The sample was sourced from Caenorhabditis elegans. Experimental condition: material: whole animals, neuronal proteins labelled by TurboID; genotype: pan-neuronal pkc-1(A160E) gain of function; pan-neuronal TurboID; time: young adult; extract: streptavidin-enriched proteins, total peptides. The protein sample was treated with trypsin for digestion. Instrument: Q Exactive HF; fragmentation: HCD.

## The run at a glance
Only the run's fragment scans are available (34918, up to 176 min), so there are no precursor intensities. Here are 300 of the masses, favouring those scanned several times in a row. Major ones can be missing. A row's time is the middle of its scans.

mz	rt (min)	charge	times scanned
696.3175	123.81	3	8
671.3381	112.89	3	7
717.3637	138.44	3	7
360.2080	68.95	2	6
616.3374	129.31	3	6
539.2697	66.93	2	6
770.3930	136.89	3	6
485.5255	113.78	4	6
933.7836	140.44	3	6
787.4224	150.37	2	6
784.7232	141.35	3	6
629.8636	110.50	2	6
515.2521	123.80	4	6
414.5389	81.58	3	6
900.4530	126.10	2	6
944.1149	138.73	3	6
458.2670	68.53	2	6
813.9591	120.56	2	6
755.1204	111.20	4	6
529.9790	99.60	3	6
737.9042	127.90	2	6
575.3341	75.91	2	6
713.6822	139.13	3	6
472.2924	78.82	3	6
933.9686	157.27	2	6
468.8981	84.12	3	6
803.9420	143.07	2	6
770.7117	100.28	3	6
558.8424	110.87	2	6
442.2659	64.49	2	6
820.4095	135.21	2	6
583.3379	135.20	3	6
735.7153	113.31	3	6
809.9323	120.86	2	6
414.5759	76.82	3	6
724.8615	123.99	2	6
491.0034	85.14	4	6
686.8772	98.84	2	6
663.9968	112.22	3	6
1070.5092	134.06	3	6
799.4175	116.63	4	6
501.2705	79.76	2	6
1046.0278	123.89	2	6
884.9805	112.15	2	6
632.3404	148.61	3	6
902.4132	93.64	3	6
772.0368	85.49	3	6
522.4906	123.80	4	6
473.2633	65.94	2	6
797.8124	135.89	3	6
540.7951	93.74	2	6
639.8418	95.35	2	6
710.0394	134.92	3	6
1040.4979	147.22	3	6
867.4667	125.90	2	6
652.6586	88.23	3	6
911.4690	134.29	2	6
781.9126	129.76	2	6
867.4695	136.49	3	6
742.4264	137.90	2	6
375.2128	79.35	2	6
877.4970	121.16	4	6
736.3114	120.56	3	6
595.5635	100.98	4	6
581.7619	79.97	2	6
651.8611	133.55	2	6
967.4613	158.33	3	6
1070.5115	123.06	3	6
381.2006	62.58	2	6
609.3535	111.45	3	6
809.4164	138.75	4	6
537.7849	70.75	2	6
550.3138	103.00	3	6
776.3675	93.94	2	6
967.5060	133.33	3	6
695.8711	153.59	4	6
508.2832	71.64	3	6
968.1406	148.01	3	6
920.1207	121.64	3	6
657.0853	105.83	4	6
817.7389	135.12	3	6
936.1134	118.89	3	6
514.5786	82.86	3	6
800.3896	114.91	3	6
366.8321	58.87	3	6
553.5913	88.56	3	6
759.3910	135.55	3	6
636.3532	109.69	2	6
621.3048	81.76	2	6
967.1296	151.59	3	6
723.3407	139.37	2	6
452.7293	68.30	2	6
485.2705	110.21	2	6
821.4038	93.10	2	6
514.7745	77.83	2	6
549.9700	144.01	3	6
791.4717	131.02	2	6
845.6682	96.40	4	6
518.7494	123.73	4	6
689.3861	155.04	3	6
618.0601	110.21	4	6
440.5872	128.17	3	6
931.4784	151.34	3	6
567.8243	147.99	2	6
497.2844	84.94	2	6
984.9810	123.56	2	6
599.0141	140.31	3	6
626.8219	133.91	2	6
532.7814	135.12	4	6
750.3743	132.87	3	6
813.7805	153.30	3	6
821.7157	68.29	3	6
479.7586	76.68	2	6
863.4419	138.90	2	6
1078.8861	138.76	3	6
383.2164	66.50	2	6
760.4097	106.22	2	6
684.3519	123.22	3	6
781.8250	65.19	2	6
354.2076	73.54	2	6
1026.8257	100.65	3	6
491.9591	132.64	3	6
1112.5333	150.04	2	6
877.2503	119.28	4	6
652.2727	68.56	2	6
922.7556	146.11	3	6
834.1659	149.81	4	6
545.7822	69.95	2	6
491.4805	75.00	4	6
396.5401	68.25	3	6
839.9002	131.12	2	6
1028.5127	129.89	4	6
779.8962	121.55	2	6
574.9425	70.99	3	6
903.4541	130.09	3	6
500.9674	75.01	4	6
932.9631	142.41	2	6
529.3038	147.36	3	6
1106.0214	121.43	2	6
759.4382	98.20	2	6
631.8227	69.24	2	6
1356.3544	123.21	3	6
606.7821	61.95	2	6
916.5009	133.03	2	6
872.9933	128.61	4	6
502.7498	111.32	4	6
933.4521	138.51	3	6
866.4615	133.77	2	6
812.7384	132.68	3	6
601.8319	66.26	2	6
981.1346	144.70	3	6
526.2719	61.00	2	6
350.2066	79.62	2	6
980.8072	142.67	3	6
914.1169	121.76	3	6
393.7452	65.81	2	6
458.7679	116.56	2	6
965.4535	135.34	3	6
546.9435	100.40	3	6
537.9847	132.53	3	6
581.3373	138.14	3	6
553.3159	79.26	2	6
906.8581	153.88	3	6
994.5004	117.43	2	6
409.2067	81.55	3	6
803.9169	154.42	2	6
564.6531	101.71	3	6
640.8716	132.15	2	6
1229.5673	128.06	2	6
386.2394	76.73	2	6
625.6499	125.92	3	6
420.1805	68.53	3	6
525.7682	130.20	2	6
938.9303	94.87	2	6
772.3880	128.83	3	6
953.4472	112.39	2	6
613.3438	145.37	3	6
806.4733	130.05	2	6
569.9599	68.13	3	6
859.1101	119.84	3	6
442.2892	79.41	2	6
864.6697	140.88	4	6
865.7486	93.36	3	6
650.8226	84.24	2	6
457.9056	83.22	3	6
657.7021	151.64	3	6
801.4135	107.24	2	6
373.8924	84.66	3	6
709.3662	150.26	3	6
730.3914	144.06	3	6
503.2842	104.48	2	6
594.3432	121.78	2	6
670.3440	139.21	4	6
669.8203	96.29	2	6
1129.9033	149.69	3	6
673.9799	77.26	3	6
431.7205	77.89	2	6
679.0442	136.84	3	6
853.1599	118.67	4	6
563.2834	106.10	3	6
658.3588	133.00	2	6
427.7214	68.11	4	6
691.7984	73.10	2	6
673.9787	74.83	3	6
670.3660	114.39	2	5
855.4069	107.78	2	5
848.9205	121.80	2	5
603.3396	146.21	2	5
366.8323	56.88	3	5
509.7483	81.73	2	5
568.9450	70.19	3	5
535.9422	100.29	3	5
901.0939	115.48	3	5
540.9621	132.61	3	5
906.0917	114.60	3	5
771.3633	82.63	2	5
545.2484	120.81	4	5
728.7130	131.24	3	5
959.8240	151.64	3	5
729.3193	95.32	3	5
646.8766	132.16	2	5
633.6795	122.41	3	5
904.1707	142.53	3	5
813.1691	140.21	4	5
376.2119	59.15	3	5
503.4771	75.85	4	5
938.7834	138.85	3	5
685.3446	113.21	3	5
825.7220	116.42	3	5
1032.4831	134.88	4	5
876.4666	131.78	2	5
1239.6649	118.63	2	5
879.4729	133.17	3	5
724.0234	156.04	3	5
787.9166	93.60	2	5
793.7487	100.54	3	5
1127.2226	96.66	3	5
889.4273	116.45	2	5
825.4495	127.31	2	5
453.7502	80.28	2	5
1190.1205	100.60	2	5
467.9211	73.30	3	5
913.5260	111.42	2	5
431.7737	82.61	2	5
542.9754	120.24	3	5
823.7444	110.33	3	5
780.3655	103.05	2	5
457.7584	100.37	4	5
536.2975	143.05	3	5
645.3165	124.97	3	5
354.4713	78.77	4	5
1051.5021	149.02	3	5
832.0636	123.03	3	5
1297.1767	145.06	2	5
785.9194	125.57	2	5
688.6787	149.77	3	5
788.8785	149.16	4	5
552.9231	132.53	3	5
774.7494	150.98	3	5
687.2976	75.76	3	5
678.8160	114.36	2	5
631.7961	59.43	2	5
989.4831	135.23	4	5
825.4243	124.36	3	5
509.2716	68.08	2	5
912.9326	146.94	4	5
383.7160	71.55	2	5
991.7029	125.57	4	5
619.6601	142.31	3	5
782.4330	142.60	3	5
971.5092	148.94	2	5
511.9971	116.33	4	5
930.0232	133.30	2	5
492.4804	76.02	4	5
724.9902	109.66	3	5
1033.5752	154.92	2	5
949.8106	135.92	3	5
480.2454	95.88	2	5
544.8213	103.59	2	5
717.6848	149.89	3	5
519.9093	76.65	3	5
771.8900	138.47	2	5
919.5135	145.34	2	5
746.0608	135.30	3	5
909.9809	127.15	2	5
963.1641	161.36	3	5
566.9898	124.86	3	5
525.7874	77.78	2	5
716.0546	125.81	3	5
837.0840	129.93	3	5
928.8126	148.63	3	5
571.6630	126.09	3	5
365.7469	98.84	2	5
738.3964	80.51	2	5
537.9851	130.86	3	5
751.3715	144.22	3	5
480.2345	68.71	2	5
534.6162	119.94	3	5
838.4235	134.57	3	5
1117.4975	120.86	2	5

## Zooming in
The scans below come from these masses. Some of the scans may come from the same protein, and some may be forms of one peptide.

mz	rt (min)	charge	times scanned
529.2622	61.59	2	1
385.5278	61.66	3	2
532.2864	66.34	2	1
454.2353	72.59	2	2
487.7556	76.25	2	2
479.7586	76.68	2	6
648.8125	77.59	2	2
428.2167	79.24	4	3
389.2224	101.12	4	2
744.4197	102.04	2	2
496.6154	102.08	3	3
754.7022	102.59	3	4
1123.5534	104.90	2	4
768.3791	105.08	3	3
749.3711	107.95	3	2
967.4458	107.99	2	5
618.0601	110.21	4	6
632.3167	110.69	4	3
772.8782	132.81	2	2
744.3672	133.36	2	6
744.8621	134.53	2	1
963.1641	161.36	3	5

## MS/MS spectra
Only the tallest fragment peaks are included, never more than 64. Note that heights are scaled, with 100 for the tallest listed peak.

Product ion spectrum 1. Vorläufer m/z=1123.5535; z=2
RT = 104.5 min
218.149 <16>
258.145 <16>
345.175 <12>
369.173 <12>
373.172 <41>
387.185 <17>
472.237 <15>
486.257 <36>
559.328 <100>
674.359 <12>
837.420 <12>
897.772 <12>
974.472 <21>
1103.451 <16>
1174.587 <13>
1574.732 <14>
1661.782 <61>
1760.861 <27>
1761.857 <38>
Interpreted peaks: 218.15 (y2) | 559.33 (y5) | 674.36 (y6) | 837.42 (y7) | 974.47 (y8) | 1174.59 (y10) | 1574.73 (y14) | 1661.78 (y15) | 1760.86 (y16) | 387.19 (b4) | 486.26 (b5) | 369.17 (b4-H2O) | 258.15 (internal-TGV) | 373.17 (internal-DTGV) | 1761.86 (y16 M+1)
Candidates: {"IDTGVVSGDEVSIHYDPMIAK": 0.99}
Protein: Methylcrotonoyl-CoA carboxylase subunit alpha, mitochondrial (mccc-1, O45430)

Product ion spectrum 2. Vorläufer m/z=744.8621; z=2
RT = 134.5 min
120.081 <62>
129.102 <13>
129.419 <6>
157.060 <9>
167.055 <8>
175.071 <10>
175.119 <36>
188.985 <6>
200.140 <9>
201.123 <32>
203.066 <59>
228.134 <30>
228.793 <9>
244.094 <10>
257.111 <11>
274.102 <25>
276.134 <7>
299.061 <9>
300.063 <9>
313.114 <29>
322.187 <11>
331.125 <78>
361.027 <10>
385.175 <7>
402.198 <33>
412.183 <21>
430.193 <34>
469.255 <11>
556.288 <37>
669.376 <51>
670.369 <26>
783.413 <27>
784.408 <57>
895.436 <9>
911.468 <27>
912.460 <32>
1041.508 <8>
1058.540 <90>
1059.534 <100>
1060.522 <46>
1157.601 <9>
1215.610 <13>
Interpreted peaks: 175.12 (y1) | 322.19 (y2) | 469.26 (y3) | 556.29 (y4) | 669.38 (y5) | 784.41 (y6) | 912.46 (y7) | 1059.53 (y8) | 1215.61 (y10) | 203.07 (b2) | 274.10 (b3) | 331.13 (b4) | 430.19 (b5) | 895.44 (y7-NH3) | 1041.51 (y8-H2O) | 313.11 (b4-H2O) | 412.18 (b5-H2O) | 175.07 (a2) | 402.20 (a5) | 201.12 (internal-LS) | 228.13 (internal-AGV) | 244.09 (internal-QN[+0.9840]) | 276.13 (internal-FQ) | 120.08 (imm. F)
Candidates: {"SDAGVFQN[+0.9840]LSFFR": 0.90, "SDAGVFQ[+0.9840]NLSFFR": 0.05}
The site of the modification is ambiguous.
Protein: Methylcrotonoyl-CoA carboxylase subunit alpha, mitochondrial (mccc-1, O45430)

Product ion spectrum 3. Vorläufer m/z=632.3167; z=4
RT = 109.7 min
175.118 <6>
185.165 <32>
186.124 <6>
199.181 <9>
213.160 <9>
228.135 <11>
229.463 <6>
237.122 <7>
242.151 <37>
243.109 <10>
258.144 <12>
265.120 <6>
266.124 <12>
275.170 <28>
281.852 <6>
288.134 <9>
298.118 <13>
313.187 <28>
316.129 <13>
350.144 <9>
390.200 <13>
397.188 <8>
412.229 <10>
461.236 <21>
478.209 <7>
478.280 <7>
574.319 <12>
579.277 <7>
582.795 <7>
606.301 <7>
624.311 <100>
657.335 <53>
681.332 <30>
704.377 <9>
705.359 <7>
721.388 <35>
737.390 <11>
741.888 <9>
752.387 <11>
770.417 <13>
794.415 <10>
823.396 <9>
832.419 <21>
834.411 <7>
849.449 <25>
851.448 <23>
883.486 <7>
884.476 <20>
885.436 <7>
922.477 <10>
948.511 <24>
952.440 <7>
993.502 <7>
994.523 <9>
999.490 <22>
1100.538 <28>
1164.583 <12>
Interpreted peaks: 275.17 (y2) | 412.23 (y3) | 624.31 (y5) | 737.39 (y6) | 884.48 (y7) | 999.49 (y8) | 1100.54 (y9) | 579.28 (y20++++) | 213.16 (b2) | 478.28 (b4) | 704.38 (b6) | 851.45 (b7) | 922.48 (b8) | 993.50 (b9) | 1164.58 (b11) | 582.80 (b11++) | 258.14 (y2-NH3) | 606.30 (y5-H2O) | 705.36 (b13-NH3++) | 185.17 (a2) | 237.12 (internal-YT-CO) | 243.11 (internal-AGN) | 265.12 (internal-YT) | 266.12 (internal-AH[+57.0215]) | 350.14 (internal-PDH)
Candidates: {"VLAH[+57.0215]PEFAAGNVYTDFIPDHQK": 0.55, "[+57.0215]-VLAHPEFAAGNVYTDFIPDHQK": 0.15}
The site of the modification is ambiguous.
Protein: Methylcrotonoyl-CoA carboxylase subunit alpha, mitochondrial (mccc-1, O45430), if the peptide is right

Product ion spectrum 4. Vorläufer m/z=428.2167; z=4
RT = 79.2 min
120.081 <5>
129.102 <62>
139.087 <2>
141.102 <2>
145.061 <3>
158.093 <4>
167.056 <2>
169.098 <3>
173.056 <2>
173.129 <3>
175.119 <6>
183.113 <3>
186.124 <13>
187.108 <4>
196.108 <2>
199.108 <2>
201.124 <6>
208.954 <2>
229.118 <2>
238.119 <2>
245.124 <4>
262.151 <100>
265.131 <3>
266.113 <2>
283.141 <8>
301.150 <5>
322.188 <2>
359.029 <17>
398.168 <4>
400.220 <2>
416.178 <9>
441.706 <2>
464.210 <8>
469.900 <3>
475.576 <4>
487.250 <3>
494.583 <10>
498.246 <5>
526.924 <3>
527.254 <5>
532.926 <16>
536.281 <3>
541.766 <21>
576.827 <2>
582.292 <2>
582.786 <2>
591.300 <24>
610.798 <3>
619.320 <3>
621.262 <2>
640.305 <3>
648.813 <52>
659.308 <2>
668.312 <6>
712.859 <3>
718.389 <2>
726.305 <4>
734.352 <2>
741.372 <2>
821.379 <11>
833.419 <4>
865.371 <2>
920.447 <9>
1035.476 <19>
Interpreted peaks: 175.12 (y1) | 262.15 (y2) | 464.21 (y4) | 726.31 (y6) | 441.71 (y7++) | 498.25 (y8++) | 541.77 (y9++) | 591.30 (y10++) | 648.81 (y11++) | 712.86 (y12++) | 475.58 (y12+++) | 741.37 (y13++) | 494.58 (y13+++) | 532.93 (y14+++) | 229.12 (b2) | 158.09 (y1-NH3) | 245.12 (y2-NH3) | 582.29 (y10-H2O++) | 582.79 (y10-NH3++) | 640.31 (y11-NH3++) | 199.11 (b4-NH3++) | 201.12 (a2) | 145.06 (internal-DG-CO) | 169.10 (internal-VS-H2O) | 173.06 (internal-DG) | 186.12 (internal-GK) | 187.11 (internal-VS) | 301.15 (internal-DGK) | 400.22 (internal-GKDV) | 416.18 (internal-DGKD) | 120.08 (imm. F)
Candidates: {"IDGKDVSIRFDSDSR": 0.99}
Protein: Methylcrotonoyl-CoA carboxylase subunit alpha, mitochondrial (mccc-1, O45430)

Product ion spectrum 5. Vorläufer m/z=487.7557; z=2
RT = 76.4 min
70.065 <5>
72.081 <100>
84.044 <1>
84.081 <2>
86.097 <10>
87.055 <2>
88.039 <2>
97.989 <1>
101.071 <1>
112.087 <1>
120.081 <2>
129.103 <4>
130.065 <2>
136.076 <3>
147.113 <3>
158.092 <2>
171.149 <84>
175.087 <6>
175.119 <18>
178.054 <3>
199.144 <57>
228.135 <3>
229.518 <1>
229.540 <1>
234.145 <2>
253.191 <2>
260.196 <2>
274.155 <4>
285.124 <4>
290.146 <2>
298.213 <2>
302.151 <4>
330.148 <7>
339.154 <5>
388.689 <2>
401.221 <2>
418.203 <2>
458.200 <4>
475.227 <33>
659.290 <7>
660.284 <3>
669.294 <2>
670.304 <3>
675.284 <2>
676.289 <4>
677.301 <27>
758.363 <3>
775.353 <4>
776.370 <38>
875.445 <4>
Interpreted peaks: 175.12 (y1) | 290.15 (y2) | 418.20 (y3) | 475.23 (y4) | 677.30 (y5) | 339.15 (y5++) | 776.37 (y6) | 388.69 (y6++) | 875.45 (y7) | 199.14 (b2) | 298.21 (b3) | 158.09 (y1-NH3) | 458.20 (y4-NH3) | 659.29 (y5-H2O) | 330.15 (y5-H2O++) | 758.36 (y6-H2O) | 171.15 (a2) | 274.16 (internal-VW[+15.9949]-CO) | 302.15 (internal-VW[+15.9949]) | 401.22 (internal-VVW[+15.9949]) | 72.08 (imm. V) | 84.04 (imm. Q-NH3) | 88.04 (imm. D) | 101.07 (imm. Q) | 112.09 (imm. R-NH3)
Candidates: {"VVVW[+15.9949]GQDR": 0.90}
Protein: Methylcrotonoyl-CoA carboxylase subunit alpha, mitochondrial (mccc-1, O45430)

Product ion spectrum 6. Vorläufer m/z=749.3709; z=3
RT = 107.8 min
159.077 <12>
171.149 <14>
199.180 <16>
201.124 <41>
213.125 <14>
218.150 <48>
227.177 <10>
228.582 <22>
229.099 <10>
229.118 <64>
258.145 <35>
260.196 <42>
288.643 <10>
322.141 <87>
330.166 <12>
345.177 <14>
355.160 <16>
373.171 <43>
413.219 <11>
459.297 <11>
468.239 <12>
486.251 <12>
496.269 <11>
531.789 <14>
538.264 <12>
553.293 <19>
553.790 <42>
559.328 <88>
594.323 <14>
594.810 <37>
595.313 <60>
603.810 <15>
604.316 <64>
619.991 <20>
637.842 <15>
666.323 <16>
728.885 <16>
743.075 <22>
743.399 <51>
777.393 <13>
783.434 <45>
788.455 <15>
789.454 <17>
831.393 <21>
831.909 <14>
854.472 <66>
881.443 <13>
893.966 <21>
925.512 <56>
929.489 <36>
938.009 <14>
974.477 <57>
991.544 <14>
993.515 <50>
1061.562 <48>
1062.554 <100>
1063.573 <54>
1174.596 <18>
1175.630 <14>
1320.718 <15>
The same neutral mass as scan 1, in a different charge state, but 3 min later. The peaks in common include scan 1's b5, y2, y5, y8 and y10.
Interpreted peaks: 218.15 (y2) | 559.33 (y5) | 974.48 (y8) | 1174.60 (y10) | 831.39 (y15++) | 229.12 (b2) | 330.17 (b3) | 486.25 (b5) | 201.12 (a2) | 258.15 (internal-TGV) | 373.17 (internal-DTGV) | 413.22 (internal-PMIA)
Candidates: {"IDTGVVSGDEVSIHYDPMIAK": 0.90}
Protein: Methylcrotonoyl-CoA carboxylase subunit alpha, mitochondrial (mccc-1, O45430)

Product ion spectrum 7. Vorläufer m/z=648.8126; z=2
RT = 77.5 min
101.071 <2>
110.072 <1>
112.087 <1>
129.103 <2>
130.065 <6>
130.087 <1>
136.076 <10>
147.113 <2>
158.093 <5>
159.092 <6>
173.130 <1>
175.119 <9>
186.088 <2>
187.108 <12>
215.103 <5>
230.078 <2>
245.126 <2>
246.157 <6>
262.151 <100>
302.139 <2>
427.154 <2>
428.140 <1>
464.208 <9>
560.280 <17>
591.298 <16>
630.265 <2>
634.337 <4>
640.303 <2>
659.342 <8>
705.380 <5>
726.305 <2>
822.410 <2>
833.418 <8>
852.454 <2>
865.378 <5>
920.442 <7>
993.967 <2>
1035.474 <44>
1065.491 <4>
Against scan 4, this peptide measures about 413.23 Da lighter. Recurring here: scan 4's y1, y2, y4, y6 and y10++.
Interpreted peaks: 175.12 (y1) | 262.15 (y2) | 464.21 (y4) | 726.31 (y6) | 591.30 (y10++) | 215.10 (b2) | 302.14 (b3) | 833.42 (b7) | 920.44 (b8) | 1035.47 (b9) | 158.09 (y1-NH3) | 245.13 (y2-NH3) | 865.38 (y7-NH3) | 1065.49 (y9-NH3) | 187.11 (a2) | 640.30 (parent-NH3++) | 112.09 (imm. R-NH3)
Candidates: {"DVSIRFDSDSR": 0.99}
Protein: Methylcrotonoyl-CoA carboxylase subunit alpha, mitochondrial (mccc-1, O45430)

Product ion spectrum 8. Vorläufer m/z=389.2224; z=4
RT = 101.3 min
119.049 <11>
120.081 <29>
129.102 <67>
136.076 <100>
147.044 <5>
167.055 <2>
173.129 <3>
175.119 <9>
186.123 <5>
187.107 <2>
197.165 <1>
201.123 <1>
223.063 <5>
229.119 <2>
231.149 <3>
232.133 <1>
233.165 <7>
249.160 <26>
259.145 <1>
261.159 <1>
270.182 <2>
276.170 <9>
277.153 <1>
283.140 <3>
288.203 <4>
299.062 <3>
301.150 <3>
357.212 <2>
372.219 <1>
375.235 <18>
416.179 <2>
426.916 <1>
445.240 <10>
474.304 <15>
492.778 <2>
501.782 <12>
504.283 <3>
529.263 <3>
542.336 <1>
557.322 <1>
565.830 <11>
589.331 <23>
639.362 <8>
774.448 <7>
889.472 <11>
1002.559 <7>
Interpreted peaks: 175.12 (y1) | 288.20 (y2) | 375.24 (y3) | 474.30 (y4) | 589.33 (y5) | 774.45 (y7) | 889.47 (y8) | 445.24 (y8++) | 1002.56 (y9) | 501.78 (y9++) | 565.83 (y10++) | 639.36 (y11++) | 277.15 (b2) | 492.78 (y9-H2O++) | 557.32 (y10-NH3++) | 259.15 (b2-H2O) | 249.16 (a2) | 173.13 (internal-SI-CO) | 186.12 (internal-GK) | 187.11 (internal-VS) | 201.12 (internal-SI) | 229.12 (internal-ID) | 233.17 (internal-IF-CO) | 261.16 (internal-IF) | 276.17 (internal-FK) | 301.15 (internal-DGK) | 357.21 (internal-KID) | 416.18 (internal-DGKD) | 504.28 (internal-FKID) | 120.08 (imm. F) | 136.08 (imm. Y)
Candidates: {"YIFKIDGKDVSIR": 0.99}
Protein: Methylcrotonoyl-CoA carboxylase subunit alpha, mitochondrial (mccc-1, O45430)

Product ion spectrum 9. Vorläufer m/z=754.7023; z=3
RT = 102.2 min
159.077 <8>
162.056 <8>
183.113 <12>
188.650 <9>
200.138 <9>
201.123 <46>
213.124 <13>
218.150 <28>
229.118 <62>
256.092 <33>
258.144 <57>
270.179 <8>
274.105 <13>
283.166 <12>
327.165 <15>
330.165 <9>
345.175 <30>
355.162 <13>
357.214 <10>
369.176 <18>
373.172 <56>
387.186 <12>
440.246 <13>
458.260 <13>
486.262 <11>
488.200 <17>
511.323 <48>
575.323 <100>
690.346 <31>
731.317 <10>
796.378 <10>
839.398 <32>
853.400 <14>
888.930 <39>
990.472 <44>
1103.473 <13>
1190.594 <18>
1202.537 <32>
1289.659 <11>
Compared with scan 1, this peptide measures about 15.99 Da heavier. Recurring here: that scan's b4, b5 and y2. Shifted by that mass: that scan's y5 to 575.32, y6 to 690.35, y7 to 853.40, y8 to 990.47, y10 to 1190.59.
Interpreted peaks: 218.15 (y2) | 575.32 (y5) | 690.35 (y6) | 853.40 (y7) | 990.47 (y8) | 1190.59 (y10) | 1289.66 (y11) | 839.40 (y15++) | 888.93 (y16++) | 229.12 (b2) | 330.17 (b3) | 387.19 (b4) | 486.26 (b5) | 200.14 (y2-H2O) | 511.32 (y5-CH4SO) | 369.18 (b4-H2O) | 201.12 (a2) | 458.26 (a5) | 159.08 (internal-TG) | 256.09 (internal-DTG-H2O) | 258.14 (internal-TGV) | 274.11 (internal-DTG) | 357.21 (internal-TGVV) | 373.17 (internal-DTGV)
Candidates: {"IDTGVVSGDEVSIHYDPM[+15.9949]IAK": 0.99}
Protein: Methylcrotonoyl-CoA carboxylase subunit alpha, mitochondrial (mccc-1, O45430)

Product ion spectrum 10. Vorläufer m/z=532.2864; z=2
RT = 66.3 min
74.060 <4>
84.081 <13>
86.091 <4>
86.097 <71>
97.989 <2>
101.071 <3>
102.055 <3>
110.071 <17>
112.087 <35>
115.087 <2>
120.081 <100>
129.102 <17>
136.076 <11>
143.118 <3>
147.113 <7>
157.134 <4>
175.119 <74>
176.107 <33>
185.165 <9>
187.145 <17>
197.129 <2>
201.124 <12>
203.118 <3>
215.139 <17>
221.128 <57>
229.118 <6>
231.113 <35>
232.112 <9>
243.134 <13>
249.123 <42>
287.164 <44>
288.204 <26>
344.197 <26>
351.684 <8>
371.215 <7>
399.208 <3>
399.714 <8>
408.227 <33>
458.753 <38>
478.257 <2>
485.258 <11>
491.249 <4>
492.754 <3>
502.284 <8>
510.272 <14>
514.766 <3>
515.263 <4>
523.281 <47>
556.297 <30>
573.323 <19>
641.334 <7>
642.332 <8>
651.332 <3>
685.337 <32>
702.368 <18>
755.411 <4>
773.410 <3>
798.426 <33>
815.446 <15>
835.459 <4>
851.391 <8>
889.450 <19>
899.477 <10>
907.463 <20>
Interpreted peaks: 175.12 (y1) | 502.28 (y4) | 573.32 (y5) | 287.16 (y5++) | 702.37 (y6) | 351.68 (y6++) | 815.45 (y7) | 408.23 (y7++) | 458.75 (y8++) | 249.12 (b2) | 491.25 (b4) | 889.45 (b8) | 371.22 (y3-NH3) | 485.26 (y4-NH3) | 243.13 (y4-NH3++) | 556.30 (y5-NH3) | 685.34 (y6-NH3) | 798.43 (y7-NH3) | 399.71 (y7-NH3++) | 899.48 (y8-NH3) | 231.11 (b2-H2O) | 344.20 (b3-H2O) | 221.13 (a2) | 523.28 (parent-H2O++) | 187.15 (internal-TL-CO) | 197.13 (internal-TL-H2O) | 215.14 (internal-TL) | 399.21 (internal-ANGR) | 74.06 (imm. T) | 86.10 (imm. L/I) | 102.06 (imm. E) | 112.09 (imm. R-NH3) | 120.08 (imm. F)
Candidates: {"FTLEANGRR": 0.99}
Protein: Methylcrotonoyl-CoA carboxylase subunit alpha, mitochondrial (mccc-1, O45430)

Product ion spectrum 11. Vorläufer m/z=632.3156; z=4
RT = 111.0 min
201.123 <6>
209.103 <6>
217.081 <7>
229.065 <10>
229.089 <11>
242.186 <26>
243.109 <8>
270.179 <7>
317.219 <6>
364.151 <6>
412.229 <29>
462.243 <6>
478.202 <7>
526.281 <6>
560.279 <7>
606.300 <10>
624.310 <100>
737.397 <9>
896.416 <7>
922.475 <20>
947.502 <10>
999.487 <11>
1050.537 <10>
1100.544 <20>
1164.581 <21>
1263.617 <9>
Interpreted peaks: 412.23 (y3) | 624.31 (y5) | 737.40 (y6) | 999.49 (y8) | 1100.54 (y9) | 1263.62 (y10) | 270.18 (b2) | 922.48 (b8) | 1050.54 (b10) | 1164.58 (b11) | 606.30 (y5-H2O) | 242.19 (a2) | 209.10 (internal-AH) | 217.08 (internal-TD) | 243.11 (internal-AGN) | 364.15 (internal-TDF) | 478.20 (internal-PDHQ)
Candidates: {"[+57.0215]-VLAHPEFAAGNVYTDFIPDHQK": 0.30, "VLAH[+57.0215]PEFAAGNVYTDFIPDHQK": 0.05}
The site of the modification is ambiguous.
Protein: Methylcrotonoyl-CoA carboxylase subunit alpha, mitochondrial (mccc-1, O45430), if the peptide is right

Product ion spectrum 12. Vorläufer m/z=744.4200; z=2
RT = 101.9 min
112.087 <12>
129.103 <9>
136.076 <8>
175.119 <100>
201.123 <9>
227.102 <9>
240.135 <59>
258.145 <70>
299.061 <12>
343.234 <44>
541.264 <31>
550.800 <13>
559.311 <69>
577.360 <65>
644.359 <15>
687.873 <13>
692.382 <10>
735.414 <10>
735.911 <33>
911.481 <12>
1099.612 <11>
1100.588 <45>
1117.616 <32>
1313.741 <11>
Interpreted peaks: 175.12 (y1) | 577.36 (y4) | 692.38 (y5) | 1117.62 (y9) | 559.31 (y9++) | 644.36 (y11++) | 687.87 (y12++) | 201.12 (b2) | 258.15 (b3) | 911.48 (b9) | 1313.74 (b12) | 1099.61 (y9-H2O) | 1100.59 (y9-NH3) | 550.80 (y9-NH3++) | 240.14 (b3-H2O) | 735.41 (parent-H2O++) | 735.91 (parent-NH3++) | 541.26 (internal-PTNID) | 112.09 (imm. R-NH3)
Candidates: {"ISGLPTNIDFVRR": 0.99}
Protein: Methylcrotonoyl-CoA carboxylase subunit alpha, mitochondrial (mccc-1, O45430)

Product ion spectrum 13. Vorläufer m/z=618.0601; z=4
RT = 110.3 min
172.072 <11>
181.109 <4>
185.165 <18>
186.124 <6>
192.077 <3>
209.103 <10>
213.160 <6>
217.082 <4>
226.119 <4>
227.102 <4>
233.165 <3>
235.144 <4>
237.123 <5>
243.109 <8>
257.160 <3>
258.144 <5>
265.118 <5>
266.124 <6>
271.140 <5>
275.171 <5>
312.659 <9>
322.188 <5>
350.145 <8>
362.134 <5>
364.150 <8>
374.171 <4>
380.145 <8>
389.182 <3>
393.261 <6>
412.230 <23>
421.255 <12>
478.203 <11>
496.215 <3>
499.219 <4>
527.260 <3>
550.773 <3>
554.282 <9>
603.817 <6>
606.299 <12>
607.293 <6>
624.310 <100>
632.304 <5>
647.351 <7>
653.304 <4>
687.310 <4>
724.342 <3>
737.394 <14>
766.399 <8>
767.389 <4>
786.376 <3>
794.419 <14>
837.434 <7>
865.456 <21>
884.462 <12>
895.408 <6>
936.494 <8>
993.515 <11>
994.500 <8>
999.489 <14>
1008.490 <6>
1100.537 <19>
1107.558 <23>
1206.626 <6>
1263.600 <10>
Interpreted peaks: 275.17 (y2) | 412.23 (y3) | 527.26 (y4) | 624.31 (y5) | 312.66 (y5++) | 737.39 (y6) | 884.46 (y7) | 999.49 (y8) | 1100.54 (y9) | 550.77 (y9++) | 1263.60 (y10) | 632.30 (y10++) | 213.16 (b2) | 421.26 (b4) | 647.35 (b6) | 794.42 (b7) | 865.46 (b8) | 936.49 (b9) | 993.52 (b10) | 1107.56 (b11) | 554.28 (b11++) | 1206.63 (b12) | 603.82 (b12++) | 257.16 (y2-H2O) | 258.14 (y2-NH3) | 606.30 (y5-H2O) | 185.17 (a2) | 393.26 (a4) | 172.07 (internal-GN) | 181.11 (internal-AH-CO) | 209.10 (internal-AH) | 217.08 (internal-TD) | 227.10 (internal-PE) | 237.12 (internal-YT-CO) | 243.11 (internal-AGN) | 265.12 (internal-YT) | 266.12 (internal-HQ) | 271.14 (internal-GNV) | 322.19 (internal-LAH) | 350.15 (internal-PDH) | 362.13 (internal-YTD-H2O) | 364.15 (internal-TDF) | 374.17 (internal-PEF) | 380.15 (internal-YTD) | 478.20 (internal-PDHQ)
Candidates: {"VLAHPEFAAGNVYTDFIPDHQK": 0.99}
Protein: Methylcrotonoyl-CoA carboxylase subunit alpha, mitochondrial (mccc-1, O45430)

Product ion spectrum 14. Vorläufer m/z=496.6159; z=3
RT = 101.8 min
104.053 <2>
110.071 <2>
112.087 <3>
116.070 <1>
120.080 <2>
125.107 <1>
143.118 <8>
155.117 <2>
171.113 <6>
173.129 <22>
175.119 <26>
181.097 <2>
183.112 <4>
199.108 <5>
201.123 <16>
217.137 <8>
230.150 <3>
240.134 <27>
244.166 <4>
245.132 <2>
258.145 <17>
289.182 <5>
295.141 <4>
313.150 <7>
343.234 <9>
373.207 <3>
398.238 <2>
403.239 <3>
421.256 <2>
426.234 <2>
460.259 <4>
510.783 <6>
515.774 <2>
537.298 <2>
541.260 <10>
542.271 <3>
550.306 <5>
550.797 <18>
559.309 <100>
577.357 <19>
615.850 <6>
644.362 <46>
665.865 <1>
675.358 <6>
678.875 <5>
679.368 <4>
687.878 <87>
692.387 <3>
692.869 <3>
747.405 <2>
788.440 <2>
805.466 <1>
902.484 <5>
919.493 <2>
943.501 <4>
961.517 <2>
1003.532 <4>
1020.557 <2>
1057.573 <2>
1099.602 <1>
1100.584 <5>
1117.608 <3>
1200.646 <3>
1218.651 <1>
Same neutral mass as scan 12, in a different charge state and at about the same time. Recurring here: scan 12's b3, y1, y4, y5, y9, y9++, y11++ and y12++.
Interpreted peaks: 175.12 (y1) | 577.36 (y4) | 289.18 (y4++) | 692.39 (y5) | 805.47 (y6) | 403.24 (y6++) | 460.26 (y7++) | 1020.56 (y8) | 510.78 (y8++) | 1117.61 (y9) | 559.31 (y9++) | 615.85 (y10++) | 644.36 (y11++) | 687.88 (y12++) | 201.12 (b2) | 258.15 (b3) | 675.36 (y5-NH3) | 788.44 (y6-NH3) | 902.48 (y7-NH3) | 1003.53 (y8-NH3) | 1099.60 (y9-H2O) | 1100.58 (y9-NH3) | 550.31 (y9-H2O++) | 550.80 (y9-NH3++) | 678.88 (y12-H2O++) | 679.37 (y12-NH3++) | 183.11 (b2-H2O) | 240.13 (b3-H2O) | 173.13 (a2) | 230.15 (a3) | 143.12 (internal-GL-CO) | 171.11 (internal-GL) | 181.10 (internal-PT-H2O) | 199.11 (internal-PT) | 295.14 (internal-PTN-H2O) | 313.15 (internal-PTN) | 426.23 (internal-LPTN) | 541.26 (internal-PTNID) | 112.09 (imm. R-NH3) | 120.08 (imm. F)
Candidates: {"ISGLPTNIDFVRR": 0.99}
Protein: Methylcrotonoyl-CoA carboxylase subunit alpha, mitochondrial (mccc-1, O45430)

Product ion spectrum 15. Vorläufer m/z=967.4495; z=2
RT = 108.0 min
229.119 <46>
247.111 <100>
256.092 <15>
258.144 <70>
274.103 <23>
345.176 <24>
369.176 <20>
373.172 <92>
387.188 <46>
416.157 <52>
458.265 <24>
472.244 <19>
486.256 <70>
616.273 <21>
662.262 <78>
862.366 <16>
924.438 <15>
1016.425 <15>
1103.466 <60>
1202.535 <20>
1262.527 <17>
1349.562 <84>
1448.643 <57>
Compared with scan 6, the neutral mass is about 312.21 Da lighter. Recurring here: scan 6's b2 and b5. Shifted by that mass: scan 6's y8 to 662.26 (y5 here).
Interpreted peaks: 247.11 (y2) | 662.26 (y5) | 1262.53 (y11) | 1349.56 (y12) | 1448.64 (y13) | 229.12 (b2) | 387.19 (b4) | 486.26 (b5) | 369.18 (b4-H2O) | 458.27 (a5) | 256.09 (internal-DTG-H2O) | 258.14 (internal-TGV) | 274.10 (internal-DTG) | 373.17 (internal-DTGV) | 416.16 (internal-HYD)
Candidates: {"IDTGVVSGDEVSIHYDPM": 0.90}
Protein: Methylcrotonoyl-CoA carboxylase subunit alpha, mitochondrial (mccc-1, O45430)

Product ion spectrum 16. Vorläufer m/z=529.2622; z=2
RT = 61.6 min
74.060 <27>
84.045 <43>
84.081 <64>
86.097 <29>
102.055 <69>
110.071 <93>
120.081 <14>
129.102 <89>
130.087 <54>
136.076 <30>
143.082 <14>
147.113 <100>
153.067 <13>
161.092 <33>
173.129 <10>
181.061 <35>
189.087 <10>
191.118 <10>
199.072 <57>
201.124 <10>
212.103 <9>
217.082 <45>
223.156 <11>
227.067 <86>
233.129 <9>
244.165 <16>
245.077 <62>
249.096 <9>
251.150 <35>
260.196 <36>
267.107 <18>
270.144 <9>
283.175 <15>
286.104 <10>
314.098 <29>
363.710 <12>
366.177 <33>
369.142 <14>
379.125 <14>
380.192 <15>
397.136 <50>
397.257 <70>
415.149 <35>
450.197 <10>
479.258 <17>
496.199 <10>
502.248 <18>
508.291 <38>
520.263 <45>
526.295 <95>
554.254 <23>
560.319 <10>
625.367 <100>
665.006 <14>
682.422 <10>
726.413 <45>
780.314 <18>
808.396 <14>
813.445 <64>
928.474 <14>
Interpreted peaks: 147.11 (y1) | 260.20 (y2) | 397.26 (y3) | 526.30 (y4) | 625.37 (y5) | 726.41 (y6) | 363.71 (y6++) | 813.45 (y7) | 928.47 (y8) | 245.08 (b2) | 129.10 (y1-H2O) | 130.09 (y1-NH3) | 508.29 (y4-H2O) | 227.07 (b2-H2O) | 314.10 (b3-H2O) | 415.15 (b4-H2O) | 780.31 (b7-H2O) | 102.06 (a1) | 217.08 (a2) | 161.09 (internal-ST-CO) | 173.13 (internal-TV-CO) | 189.09 (internal-ST) | 201.12 (internal-TV) | 223.16 (internal-HI-CO) | 249.10 (internal-EH-H2O) | 251.15 (internal-HI) | 267.11 (internal-EH) | 366.18 (internal-VEH) | 380.19 (internal-EHI) | 479.26 (internal-VEHI) | 74.06 (imm. T) | 84.05 (imm. E-H2O) | 84.08 (imm. K-NH3) | 86.10 (imm. L/I) | 110.07 (imm. H)
Candidates: {"EDSTVEHIK": 0.99}
Protein: Methylcrotonoyl-CoA carboxylase subunit alpha, mitochondrial (mccc-1, O45430)

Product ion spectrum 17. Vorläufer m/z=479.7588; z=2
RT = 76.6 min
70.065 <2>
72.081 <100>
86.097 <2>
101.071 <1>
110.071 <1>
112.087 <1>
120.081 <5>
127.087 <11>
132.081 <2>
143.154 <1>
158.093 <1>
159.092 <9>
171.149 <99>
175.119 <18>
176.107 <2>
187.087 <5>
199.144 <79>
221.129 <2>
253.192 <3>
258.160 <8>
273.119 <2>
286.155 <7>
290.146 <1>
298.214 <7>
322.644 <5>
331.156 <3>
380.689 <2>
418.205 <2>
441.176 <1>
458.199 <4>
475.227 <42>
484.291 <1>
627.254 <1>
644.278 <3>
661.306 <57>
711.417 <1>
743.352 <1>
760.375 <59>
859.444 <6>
Compared with scan 5, the neutral mass is about 15.99 Da lighter. The peaks in common include that scan's b2, b3, y1, y2, y3 and y4. Shifted by that mass, divided by the ion's charge: scan 5's y5 to 661.31, y5++ to 331.16, y6 to 760.38, y6++ to 380.69, y7 to 859.44.
Interpreted peaks: 175.12 (y1) | 290.15 (y2) | 418.21 (y3) | 475.23 (y4) | 661.31 (y5) | 331.16 (y5++) | 760.38 (y6) | 380.69 (y6++) | 859.44 (y7) | 199.14 (b2) | 298.21 (b3) | 484.29 (b4) | 158.09 (y1-NH3) | 273.12 (y2-NH3) | 458.20 (y4-NH3) | 644.28 (y5-NH3) | 322.64 (y5-NH3++) | 743.35 (y6-NH3) | 171.15 (a2) | 258.16 (internal-VW-CO) | 286.16 (internal-VW) | 72.08 (imm. V) | 101.07 (imm. Q) | 112.09 (imm. R-NH3) | 159.09 (imm. W)
Candidates: {"VVVWGQDR": 0.99}
Protein: Methylcrotonoyl-CoA carboxylase subunit alpha, mitochondrial (mccc-1, O45430)

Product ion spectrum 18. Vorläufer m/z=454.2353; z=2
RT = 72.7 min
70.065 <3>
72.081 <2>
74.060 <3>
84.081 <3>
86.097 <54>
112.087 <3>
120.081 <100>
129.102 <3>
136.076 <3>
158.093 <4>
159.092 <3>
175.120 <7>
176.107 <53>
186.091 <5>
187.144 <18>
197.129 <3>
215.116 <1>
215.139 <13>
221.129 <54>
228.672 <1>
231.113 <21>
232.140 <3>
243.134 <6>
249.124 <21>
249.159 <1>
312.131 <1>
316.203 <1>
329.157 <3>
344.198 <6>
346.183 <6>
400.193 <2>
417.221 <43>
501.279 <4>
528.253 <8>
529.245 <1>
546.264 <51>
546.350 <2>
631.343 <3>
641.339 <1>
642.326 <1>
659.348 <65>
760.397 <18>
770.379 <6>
Against scan 10, the neutral mass is about 156.10 Da lighter. The peaks in common include that scan's b2 and y1. Shifted by that mass: scan 10's y4 to 346.18 (y3 here), y5 to 417.22 (y4 here), y6 to 546.26 (y5 here), y7 to 659.35 (y6 here).
Interpreted peaks: 175.12 (y1) | 232.14 (y2) | 346.18 (y3) | 417.22 (y4) | 546.26 (y5) | 659.35 (y6) | 760.40 (y7) | 249.12 (b2) | 158.09 (y1-NH3) | 215.12 (y2-NH3) | 329.16 (y3-NH3) | 400.19 (y4-NH3) | 528.25 (y5-H2O) | 641.34 (y6-H2O) | 642.33 (y6-NH3) | 231.11 (b2-H2O) | 344.20 (b3-H2O) | 221.13 (a2) | 187.14 (internal-TL-CO) | 197.13 (internal-TL-H2O) | 215.14 (internal-TL) | 243.13 (internal-LE) | 74.06 (imm. T) | 86.10 (imm. L/I) | 112.09 (imm. R-NH3) | 120.08 (imm. F)
Candidates: {"FTLEANGR": 0.99}
Protein: Methylcrotonoyl-CoA carboxylase subunit alpha, mitochondrial (mccc-1, O45430)

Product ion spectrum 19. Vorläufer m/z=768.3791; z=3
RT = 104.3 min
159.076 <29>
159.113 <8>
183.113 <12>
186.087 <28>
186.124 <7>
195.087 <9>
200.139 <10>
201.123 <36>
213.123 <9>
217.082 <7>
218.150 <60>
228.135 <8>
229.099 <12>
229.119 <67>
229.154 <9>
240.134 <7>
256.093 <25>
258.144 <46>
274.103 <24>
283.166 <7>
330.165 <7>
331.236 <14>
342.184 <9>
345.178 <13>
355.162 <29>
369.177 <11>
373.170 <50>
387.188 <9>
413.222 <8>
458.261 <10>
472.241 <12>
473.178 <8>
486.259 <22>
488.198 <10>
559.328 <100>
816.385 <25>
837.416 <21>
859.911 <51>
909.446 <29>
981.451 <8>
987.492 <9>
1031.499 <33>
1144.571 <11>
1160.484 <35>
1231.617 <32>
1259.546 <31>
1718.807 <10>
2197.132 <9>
Relative to scan 1, this peptide measures about 57.02 Da heavier. Recurring here: that scan's b4, b5, y2, y5 and y7. Moved by the same mass: that scan's y8 to 1031.50, y10 to 1231.62, y15 to 1718.81.
Interpreted peaks: 218.15 (y2) | 331.24 (y3) | 559.33 (y5) | 837.42 (y7) | 1031.50 (y8) | 1144.57 (y9) | 1231.62 (y10) | 816.39 (y14++) | 1718.81 (y15) | 859.91 (y15++) | 909.45 (y16++) | 987.49 (y18++) | 229.12 (b2) | 330.17 (b3) | 387.19 (b4) | 486.26 (b5) | 200.14 (y2-H2O) | 369.18 (b4-H2O) | 201.12 (a2) | 458.26 (a5) | 159.08 (internal-TG) | 217.08 (internal-DT) | 229.10 (internal-PM) | 240.13 (internal-TGV-H2O) | 256.09 (internal-DTG-H2O) | 258.14 (internal-TGV) | 274.10 (internal-DTG) | 342.18 (internal-PMI) | 373.17 (internal-DTGV) | 413.22 (internal-PMIA) | 473.18 (internal-H[+57.0215]YD)
Candidates: {"IDTGVVSGDEVSIH[+57.0215]YDPMIAK": 0.90}
Protein: Methylcrotonoyl-CoA carboxylase subunit alpha, mitochondrial (mccc-1, O45430)

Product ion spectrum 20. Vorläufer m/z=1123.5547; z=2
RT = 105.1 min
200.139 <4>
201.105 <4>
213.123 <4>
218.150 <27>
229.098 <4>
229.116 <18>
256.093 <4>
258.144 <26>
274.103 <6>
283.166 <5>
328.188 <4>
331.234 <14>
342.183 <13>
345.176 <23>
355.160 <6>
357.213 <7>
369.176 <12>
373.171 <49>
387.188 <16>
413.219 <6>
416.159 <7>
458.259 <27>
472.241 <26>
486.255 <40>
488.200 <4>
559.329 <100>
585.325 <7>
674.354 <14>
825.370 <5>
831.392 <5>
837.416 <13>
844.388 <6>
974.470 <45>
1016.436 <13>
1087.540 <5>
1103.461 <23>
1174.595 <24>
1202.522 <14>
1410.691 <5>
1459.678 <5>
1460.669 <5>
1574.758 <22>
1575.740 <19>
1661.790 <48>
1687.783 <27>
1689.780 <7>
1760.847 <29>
The same precursor as scan 1. Shared peaks include scan 1's y5, y6, y7, y8, y10, y14, y15 and y16.
Interpreted peaks: 218.15 (y2) | 331.23 (y3) | 559.33 (y5) | 674.35 (y6) | 837.42 (y7) | 974.47 (y8) | 1174.60 (y10) | 1574.76 (y14) | 1661.79 (y15) | 831.39 (y15++) | 1760.85 (y16) | 229.12 (b2) | 387.19 (b4) | 486.26 (b5) | 585.33 (b6) | 1687.78 (b16) | 200.14 (y2-H2O) | 369.18 (b4-H2O) | 458.26 (a5) | 201.11 (internal-PM-CO) | 229.10 (internal-PM) | 256.09 (internal-DTG-H2O) | 258.14 (internal-TGV) | 274.10 (internal-DTG) | 342.18 (internal-PMI) | 357.21 (internal-TGVV) | 373.17 (internal-DTGV) | 413.22 (internal-PMIA) | 416.16 (internal-HYD)
Candidates: {"IDTGVVSGDEVSIHYDPMIAK": 0.99}
Protein: Methylcrotonoyl-CoA carboxylase subunit alpha, mitochondrial (mccc-1, O45430)

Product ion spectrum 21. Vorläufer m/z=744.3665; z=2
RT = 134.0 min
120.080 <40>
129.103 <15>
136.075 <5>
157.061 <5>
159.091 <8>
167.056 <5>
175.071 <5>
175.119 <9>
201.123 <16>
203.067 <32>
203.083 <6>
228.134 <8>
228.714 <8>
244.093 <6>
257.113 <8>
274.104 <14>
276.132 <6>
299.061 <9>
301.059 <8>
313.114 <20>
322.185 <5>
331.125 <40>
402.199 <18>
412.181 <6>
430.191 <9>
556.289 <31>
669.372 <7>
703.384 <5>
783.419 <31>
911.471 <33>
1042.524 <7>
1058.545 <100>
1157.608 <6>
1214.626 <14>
Against scan 2, this peptide measures about 0.99 Da lighter. The peaks in common include that scan's b2, b3, b4, b5, y1, y2, y4 and y5. Shifted by that mass: that scan's y6 to 783.42, y7 to 911.47, y8 to 1058.55, y10 to 1214.63.
Interpreted peaks: 175.12 (y1) | 322.19 (y2) | 556.29 (y4) | 669.37 (y5) | 783.42 (y6) | 911.47 (y7) | 1058.55 (y8) | 1157.61 (y9) | 1214.63 (y10) | 203.07 (b2) | 274.10 (b3) | 331.13 (b4) | 430.19 (b5) | 313.11 (b4-H2O) | 412.18 (b5-H2O) | 175.07 (a2) | 402.20 (a5) | 201.12 (internal-LS) | 228.13 (internal-NL) | 244.09 (internal-DAG) | 276.13 (internal-FQ) | 120.08 (imm. F)
Candidates: {"SDAGVFQNLSFFR": 0.99}
Protein: Methylcrotonoyl-CoA carboxylase subunit alpha, mitochondrial (mccc-1, O45430)

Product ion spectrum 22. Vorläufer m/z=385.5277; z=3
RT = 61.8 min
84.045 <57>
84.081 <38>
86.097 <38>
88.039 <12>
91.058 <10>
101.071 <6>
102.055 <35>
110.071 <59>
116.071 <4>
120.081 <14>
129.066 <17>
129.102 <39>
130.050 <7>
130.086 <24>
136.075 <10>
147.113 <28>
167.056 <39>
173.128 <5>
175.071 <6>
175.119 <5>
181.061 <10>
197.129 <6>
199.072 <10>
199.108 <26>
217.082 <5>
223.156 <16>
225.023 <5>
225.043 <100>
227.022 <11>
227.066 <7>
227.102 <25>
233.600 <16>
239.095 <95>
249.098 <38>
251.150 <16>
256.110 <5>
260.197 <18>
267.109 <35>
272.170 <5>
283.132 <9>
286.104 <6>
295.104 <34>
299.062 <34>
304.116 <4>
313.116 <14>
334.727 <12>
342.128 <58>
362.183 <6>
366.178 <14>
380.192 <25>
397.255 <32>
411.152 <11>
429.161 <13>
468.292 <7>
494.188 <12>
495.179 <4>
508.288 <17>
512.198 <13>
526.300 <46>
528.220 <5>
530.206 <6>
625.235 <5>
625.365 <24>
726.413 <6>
Compared with scan 16, the neutral mass is about 97.05 Da heavier. The peaks in common include that scan's y1, y2, y3, y4, y5 and y6. Moved by the same mass: that scan's b2 to 342.13 (b3 here).
Interpreted peaks: 147.11 (y1) | 260.20 (y2) | 397.26 (y3) | 526.30 (y4) | 625.37 (y5) | 726.41 (y6) | 227.10 (b2) | 342.13 (b3) | 429.16 (b4) | 530.21 (b5) | 129.10 (y1-H2O) | 130.09 (y1-NH3) | 508.29 (y4-H2O) | 411.15 (b4-H2O) | 512.20 (b5-H2O) | 199.11 (a2) | 286.10 (internal-DST-H2O) | 304.12 (internal-DST) | 362.18 (internal-EHI-H2O) | 366.18 (internal-VEH) | 380.19 (internal-EHI) | 84.05 (imm. E-H2O) | 84.08 (imm. K-NH3) | 86.10 (imm. L/I) | 88.04 (imm. D) | 102.06 (imm. E) | 110.07 (imm. H)
Candidates: {"PEDSTVEHIK": 0.99}
Protein: Methylcrotonoyl-CoA carboxylase subunit alpha, mitochondrial (mccc-1, O45430)

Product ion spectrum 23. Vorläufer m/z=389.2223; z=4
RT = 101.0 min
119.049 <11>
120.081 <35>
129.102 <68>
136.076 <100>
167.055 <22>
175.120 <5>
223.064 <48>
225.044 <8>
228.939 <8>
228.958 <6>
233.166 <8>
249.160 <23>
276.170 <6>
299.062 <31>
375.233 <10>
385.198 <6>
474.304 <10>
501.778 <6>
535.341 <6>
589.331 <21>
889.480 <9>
Same precursor as scan 8 and at about the same time. Shared peaks include scan 8's y1, y3, y4, y5, y8 and y9++.
Interpreted peaks: 175.12 (y1) | 375.23 (y3) | 474.30 (y4) | 589.33 (y5) | 889.48 (y8) | 501.78 (y9++) | 249.16 (a2) | 276.17 (internal-FK) | 120.08 (imm. F) | 136.08 (imm. Y)
Candidates: {"YIFKIDGKDVSIR": 0.99}
Protein: Methylcrotonoyl-CoA carboxylase subunit alpha, mitochondrial (mccc-1, O45430)

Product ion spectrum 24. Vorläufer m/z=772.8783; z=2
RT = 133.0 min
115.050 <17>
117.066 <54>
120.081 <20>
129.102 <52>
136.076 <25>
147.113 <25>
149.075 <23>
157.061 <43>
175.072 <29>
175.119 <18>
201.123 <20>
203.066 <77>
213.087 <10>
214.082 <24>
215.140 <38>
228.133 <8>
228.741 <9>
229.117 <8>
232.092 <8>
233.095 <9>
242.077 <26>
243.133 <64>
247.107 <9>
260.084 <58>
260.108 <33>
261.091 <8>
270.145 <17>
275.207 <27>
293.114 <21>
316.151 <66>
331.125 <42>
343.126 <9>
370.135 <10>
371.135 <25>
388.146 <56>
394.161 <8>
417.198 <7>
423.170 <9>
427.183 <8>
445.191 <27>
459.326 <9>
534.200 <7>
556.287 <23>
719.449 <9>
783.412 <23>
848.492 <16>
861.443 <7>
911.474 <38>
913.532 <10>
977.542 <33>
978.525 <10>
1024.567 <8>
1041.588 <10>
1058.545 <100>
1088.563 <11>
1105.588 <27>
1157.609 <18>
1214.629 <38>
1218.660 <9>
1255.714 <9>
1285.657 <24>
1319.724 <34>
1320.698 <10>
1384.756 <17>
Against scan 21, this peptide measures about 57.02 Da heavier. The peaks in common include scan 21's y1, y4, y6, y7, y8, y9 and y10. Shifted by that mass: scan 21's b2 to 260.08, b3 to 331.13, b4 to 388.15.
Interpreted peaks: 175.12 (y1) | 556.29 (y4) | 783.41 (y6) | 911.47 (y7) | 1058.55 (y8) | 1157.61 (y9) | 1214.63 (y10) | 1285.66 (y11) | 260.08 (b2) | 331.13 (b3) | 388.15 (b4) | 242.08 (b2-H2O) | 370.14 (b4-H2O) | 117.07 (a1) | 232.09 (a2) | 228.13 (internal-AGV) | 120.08 (imm. F)
Candidates: {"[+57.0215]-SDAGVFQNLSFFR": 0.60, "SD[+57.0215]AGVFQNLSFFR": 0.10}
The site of the modification is ambiguous.
Protein: Methylcrotonoyl-CoA carboxylase subunit alpha, mitochondrial (mccc-1, O45430), if the peptide is right

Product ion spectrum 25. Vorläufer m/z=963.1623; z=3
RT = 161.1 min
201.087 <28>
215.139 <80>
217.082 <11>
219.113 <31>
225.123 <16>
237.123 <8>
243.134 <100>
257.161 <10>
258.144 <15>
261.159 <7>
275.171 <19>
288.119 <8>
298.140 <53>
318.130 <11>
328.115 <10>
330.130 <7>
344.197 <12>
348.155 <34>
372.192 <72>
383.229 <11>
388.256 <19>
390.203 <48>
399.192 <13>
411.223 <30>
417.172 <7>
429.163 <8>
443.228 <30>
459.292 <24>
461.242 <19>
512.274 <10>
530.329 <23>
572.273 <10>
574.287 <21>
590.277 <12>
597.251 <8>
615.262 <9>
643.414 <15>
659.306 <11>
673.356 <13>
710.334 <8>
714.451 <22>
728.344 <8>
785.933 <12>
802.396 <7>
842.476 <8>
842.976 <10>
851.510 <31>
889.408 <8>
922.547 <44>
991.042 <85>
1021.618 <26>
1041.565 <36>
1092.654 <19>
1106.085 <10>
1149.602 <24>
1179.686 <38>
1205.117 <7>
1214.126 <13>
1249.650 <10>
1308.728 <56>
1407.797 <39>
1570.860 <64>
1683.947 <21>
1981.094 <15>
Interpreted peaks: 275.17 (y2) | 388.26 (y3) | 459.29 (y4) | 530.33 (y5) | 643.41 (y6) | 714.45 (y7) | 851.51 (y8) | 922.55 (y9) | 1021.62 (y10) | 1092.65 (y11) | 1179.69 (y12) | 1308.73 (y13) | 1407.80 (y14) | 1570.86 (y15) | 785.93 (y15++) | 1683.95 (y16) | 842.48 (y16++) | 991.04 (y19++) | 1041.57 (y20++) | 1106.09 (y21++) | 1149.60 (y22++) | 1214.13 (y23++) | 1249.65 (y24++) | 243.13 (b2) | 390.20 (b3) | 461.24 (b4) | 590.28 (b5) | 257.16 (y2-H2O) | 258.14 (y2-NH3) | 1205.12 (y23-H2O++) | 225.12 (b2-H2O) | 372.19 (b3-H2O) | 443.23 (b4-H2O) | 572.27 (b5-H2O) | 659.31 (b6-H2O) | 215.14 (a2) | 201.09 (internal-AE) | 217.08 (internal-ES) | 219.11 (internal-FA) | 261.16 (internal-LF) | 288.12 (internal-AES) | 298.14 (internal-PAE) | 318.13 (internal-SET) | 348.16 (internal-FAE) | 411.22 (internal-PAEI) | 574.29 (internal-PAEIY) | 673.36 (internal-PAEIYV) | 842.98 (y16++ M+1)
Candidates: {"ELFAESETPAEIYVESAVAHALAALQK": 0.99}
Protein: Methylcrotonoyl-CoA carboxylase subunit alpha, mitochondrial (mccc-1, O45430)

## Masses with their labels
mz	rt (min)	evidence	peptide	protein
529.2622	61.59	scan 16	EDSTVEHIK	mccc-1
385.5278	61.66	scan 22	PEDSTVEHIK	mccc-1
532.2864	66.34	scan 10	FTLEANGRR	mccc-1
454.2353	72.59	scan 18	FTLEANGR	mccc-1
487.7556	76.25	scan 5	VVVW[+15.9949]GQDR	mccc-1
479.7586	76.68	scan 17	VVVWGQDR	mccc-1
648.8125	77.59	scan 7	DVSIRFDSDSR	mccc-1
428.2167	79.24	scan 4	IDGKDVSIRFDSDSR	mccc-1
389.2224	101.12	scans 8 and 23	YIFKIDGKDVSIR	mccc-1
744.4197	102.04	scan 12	ISGLPTNIDFVRR	mccc-1
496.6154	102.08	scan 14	ISGLPTNIDFVRR	mccc-1
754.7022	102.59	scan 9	IDTGVVSGDEVSIHYDPM[+15.9949]IAK	mccc-1
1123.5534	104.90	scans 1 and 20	IDTGVVSGDEVSIHYDPMIAK	mccc-1
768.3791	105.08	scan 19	IDTGVVSGDEVSIH[+57.0215]YDPMIAK	mccc-1
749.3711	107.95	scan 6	IDTGVVSGDEVSIHYDPMIAK	mccc-1
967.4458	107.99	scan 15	IDTGVVSGDEVSIHYDPM	mccc-1
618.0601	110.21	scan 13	VLAHPEFAAGNVYTDFIPDHQK	mccc-1
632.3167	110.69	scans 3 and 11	VLAH[+57.0215]PEFAAGNVYTDFIPDHQK (uncertain)	mccc-1, if the peptide is right
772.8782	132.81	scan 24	[+57.0215]-SDAGVFQNLSFFR (uncertain)	mccc-1, if the peptide is right
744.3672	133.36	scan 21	SDAGVFQNLSFFR	mccc-1
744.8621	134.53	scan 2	SDAGVFQN[+0.9840]LSFFR (site uncertain)	mccc-1
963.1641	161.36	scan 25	ELFAESETPAEIYVESAVAHALAALQK	mccc-1

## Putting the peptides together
- Scans 1, 2, 4, 5, 6, 7, 8, 9, 10, 12, 13, 14, 15, 16, 17, 18, 19, 20, 21, 22, 23 and 25: 14 peptides of Methylcrotonoyl-CoA carboxylase subunit alpha, mitochondrial (mccc-1, O45430). These scans cover residues 384-412, 428-502, 509-527, 554-562 and 645-654 of its 671 residues. Scans 3, 11 and 24 may belong here too.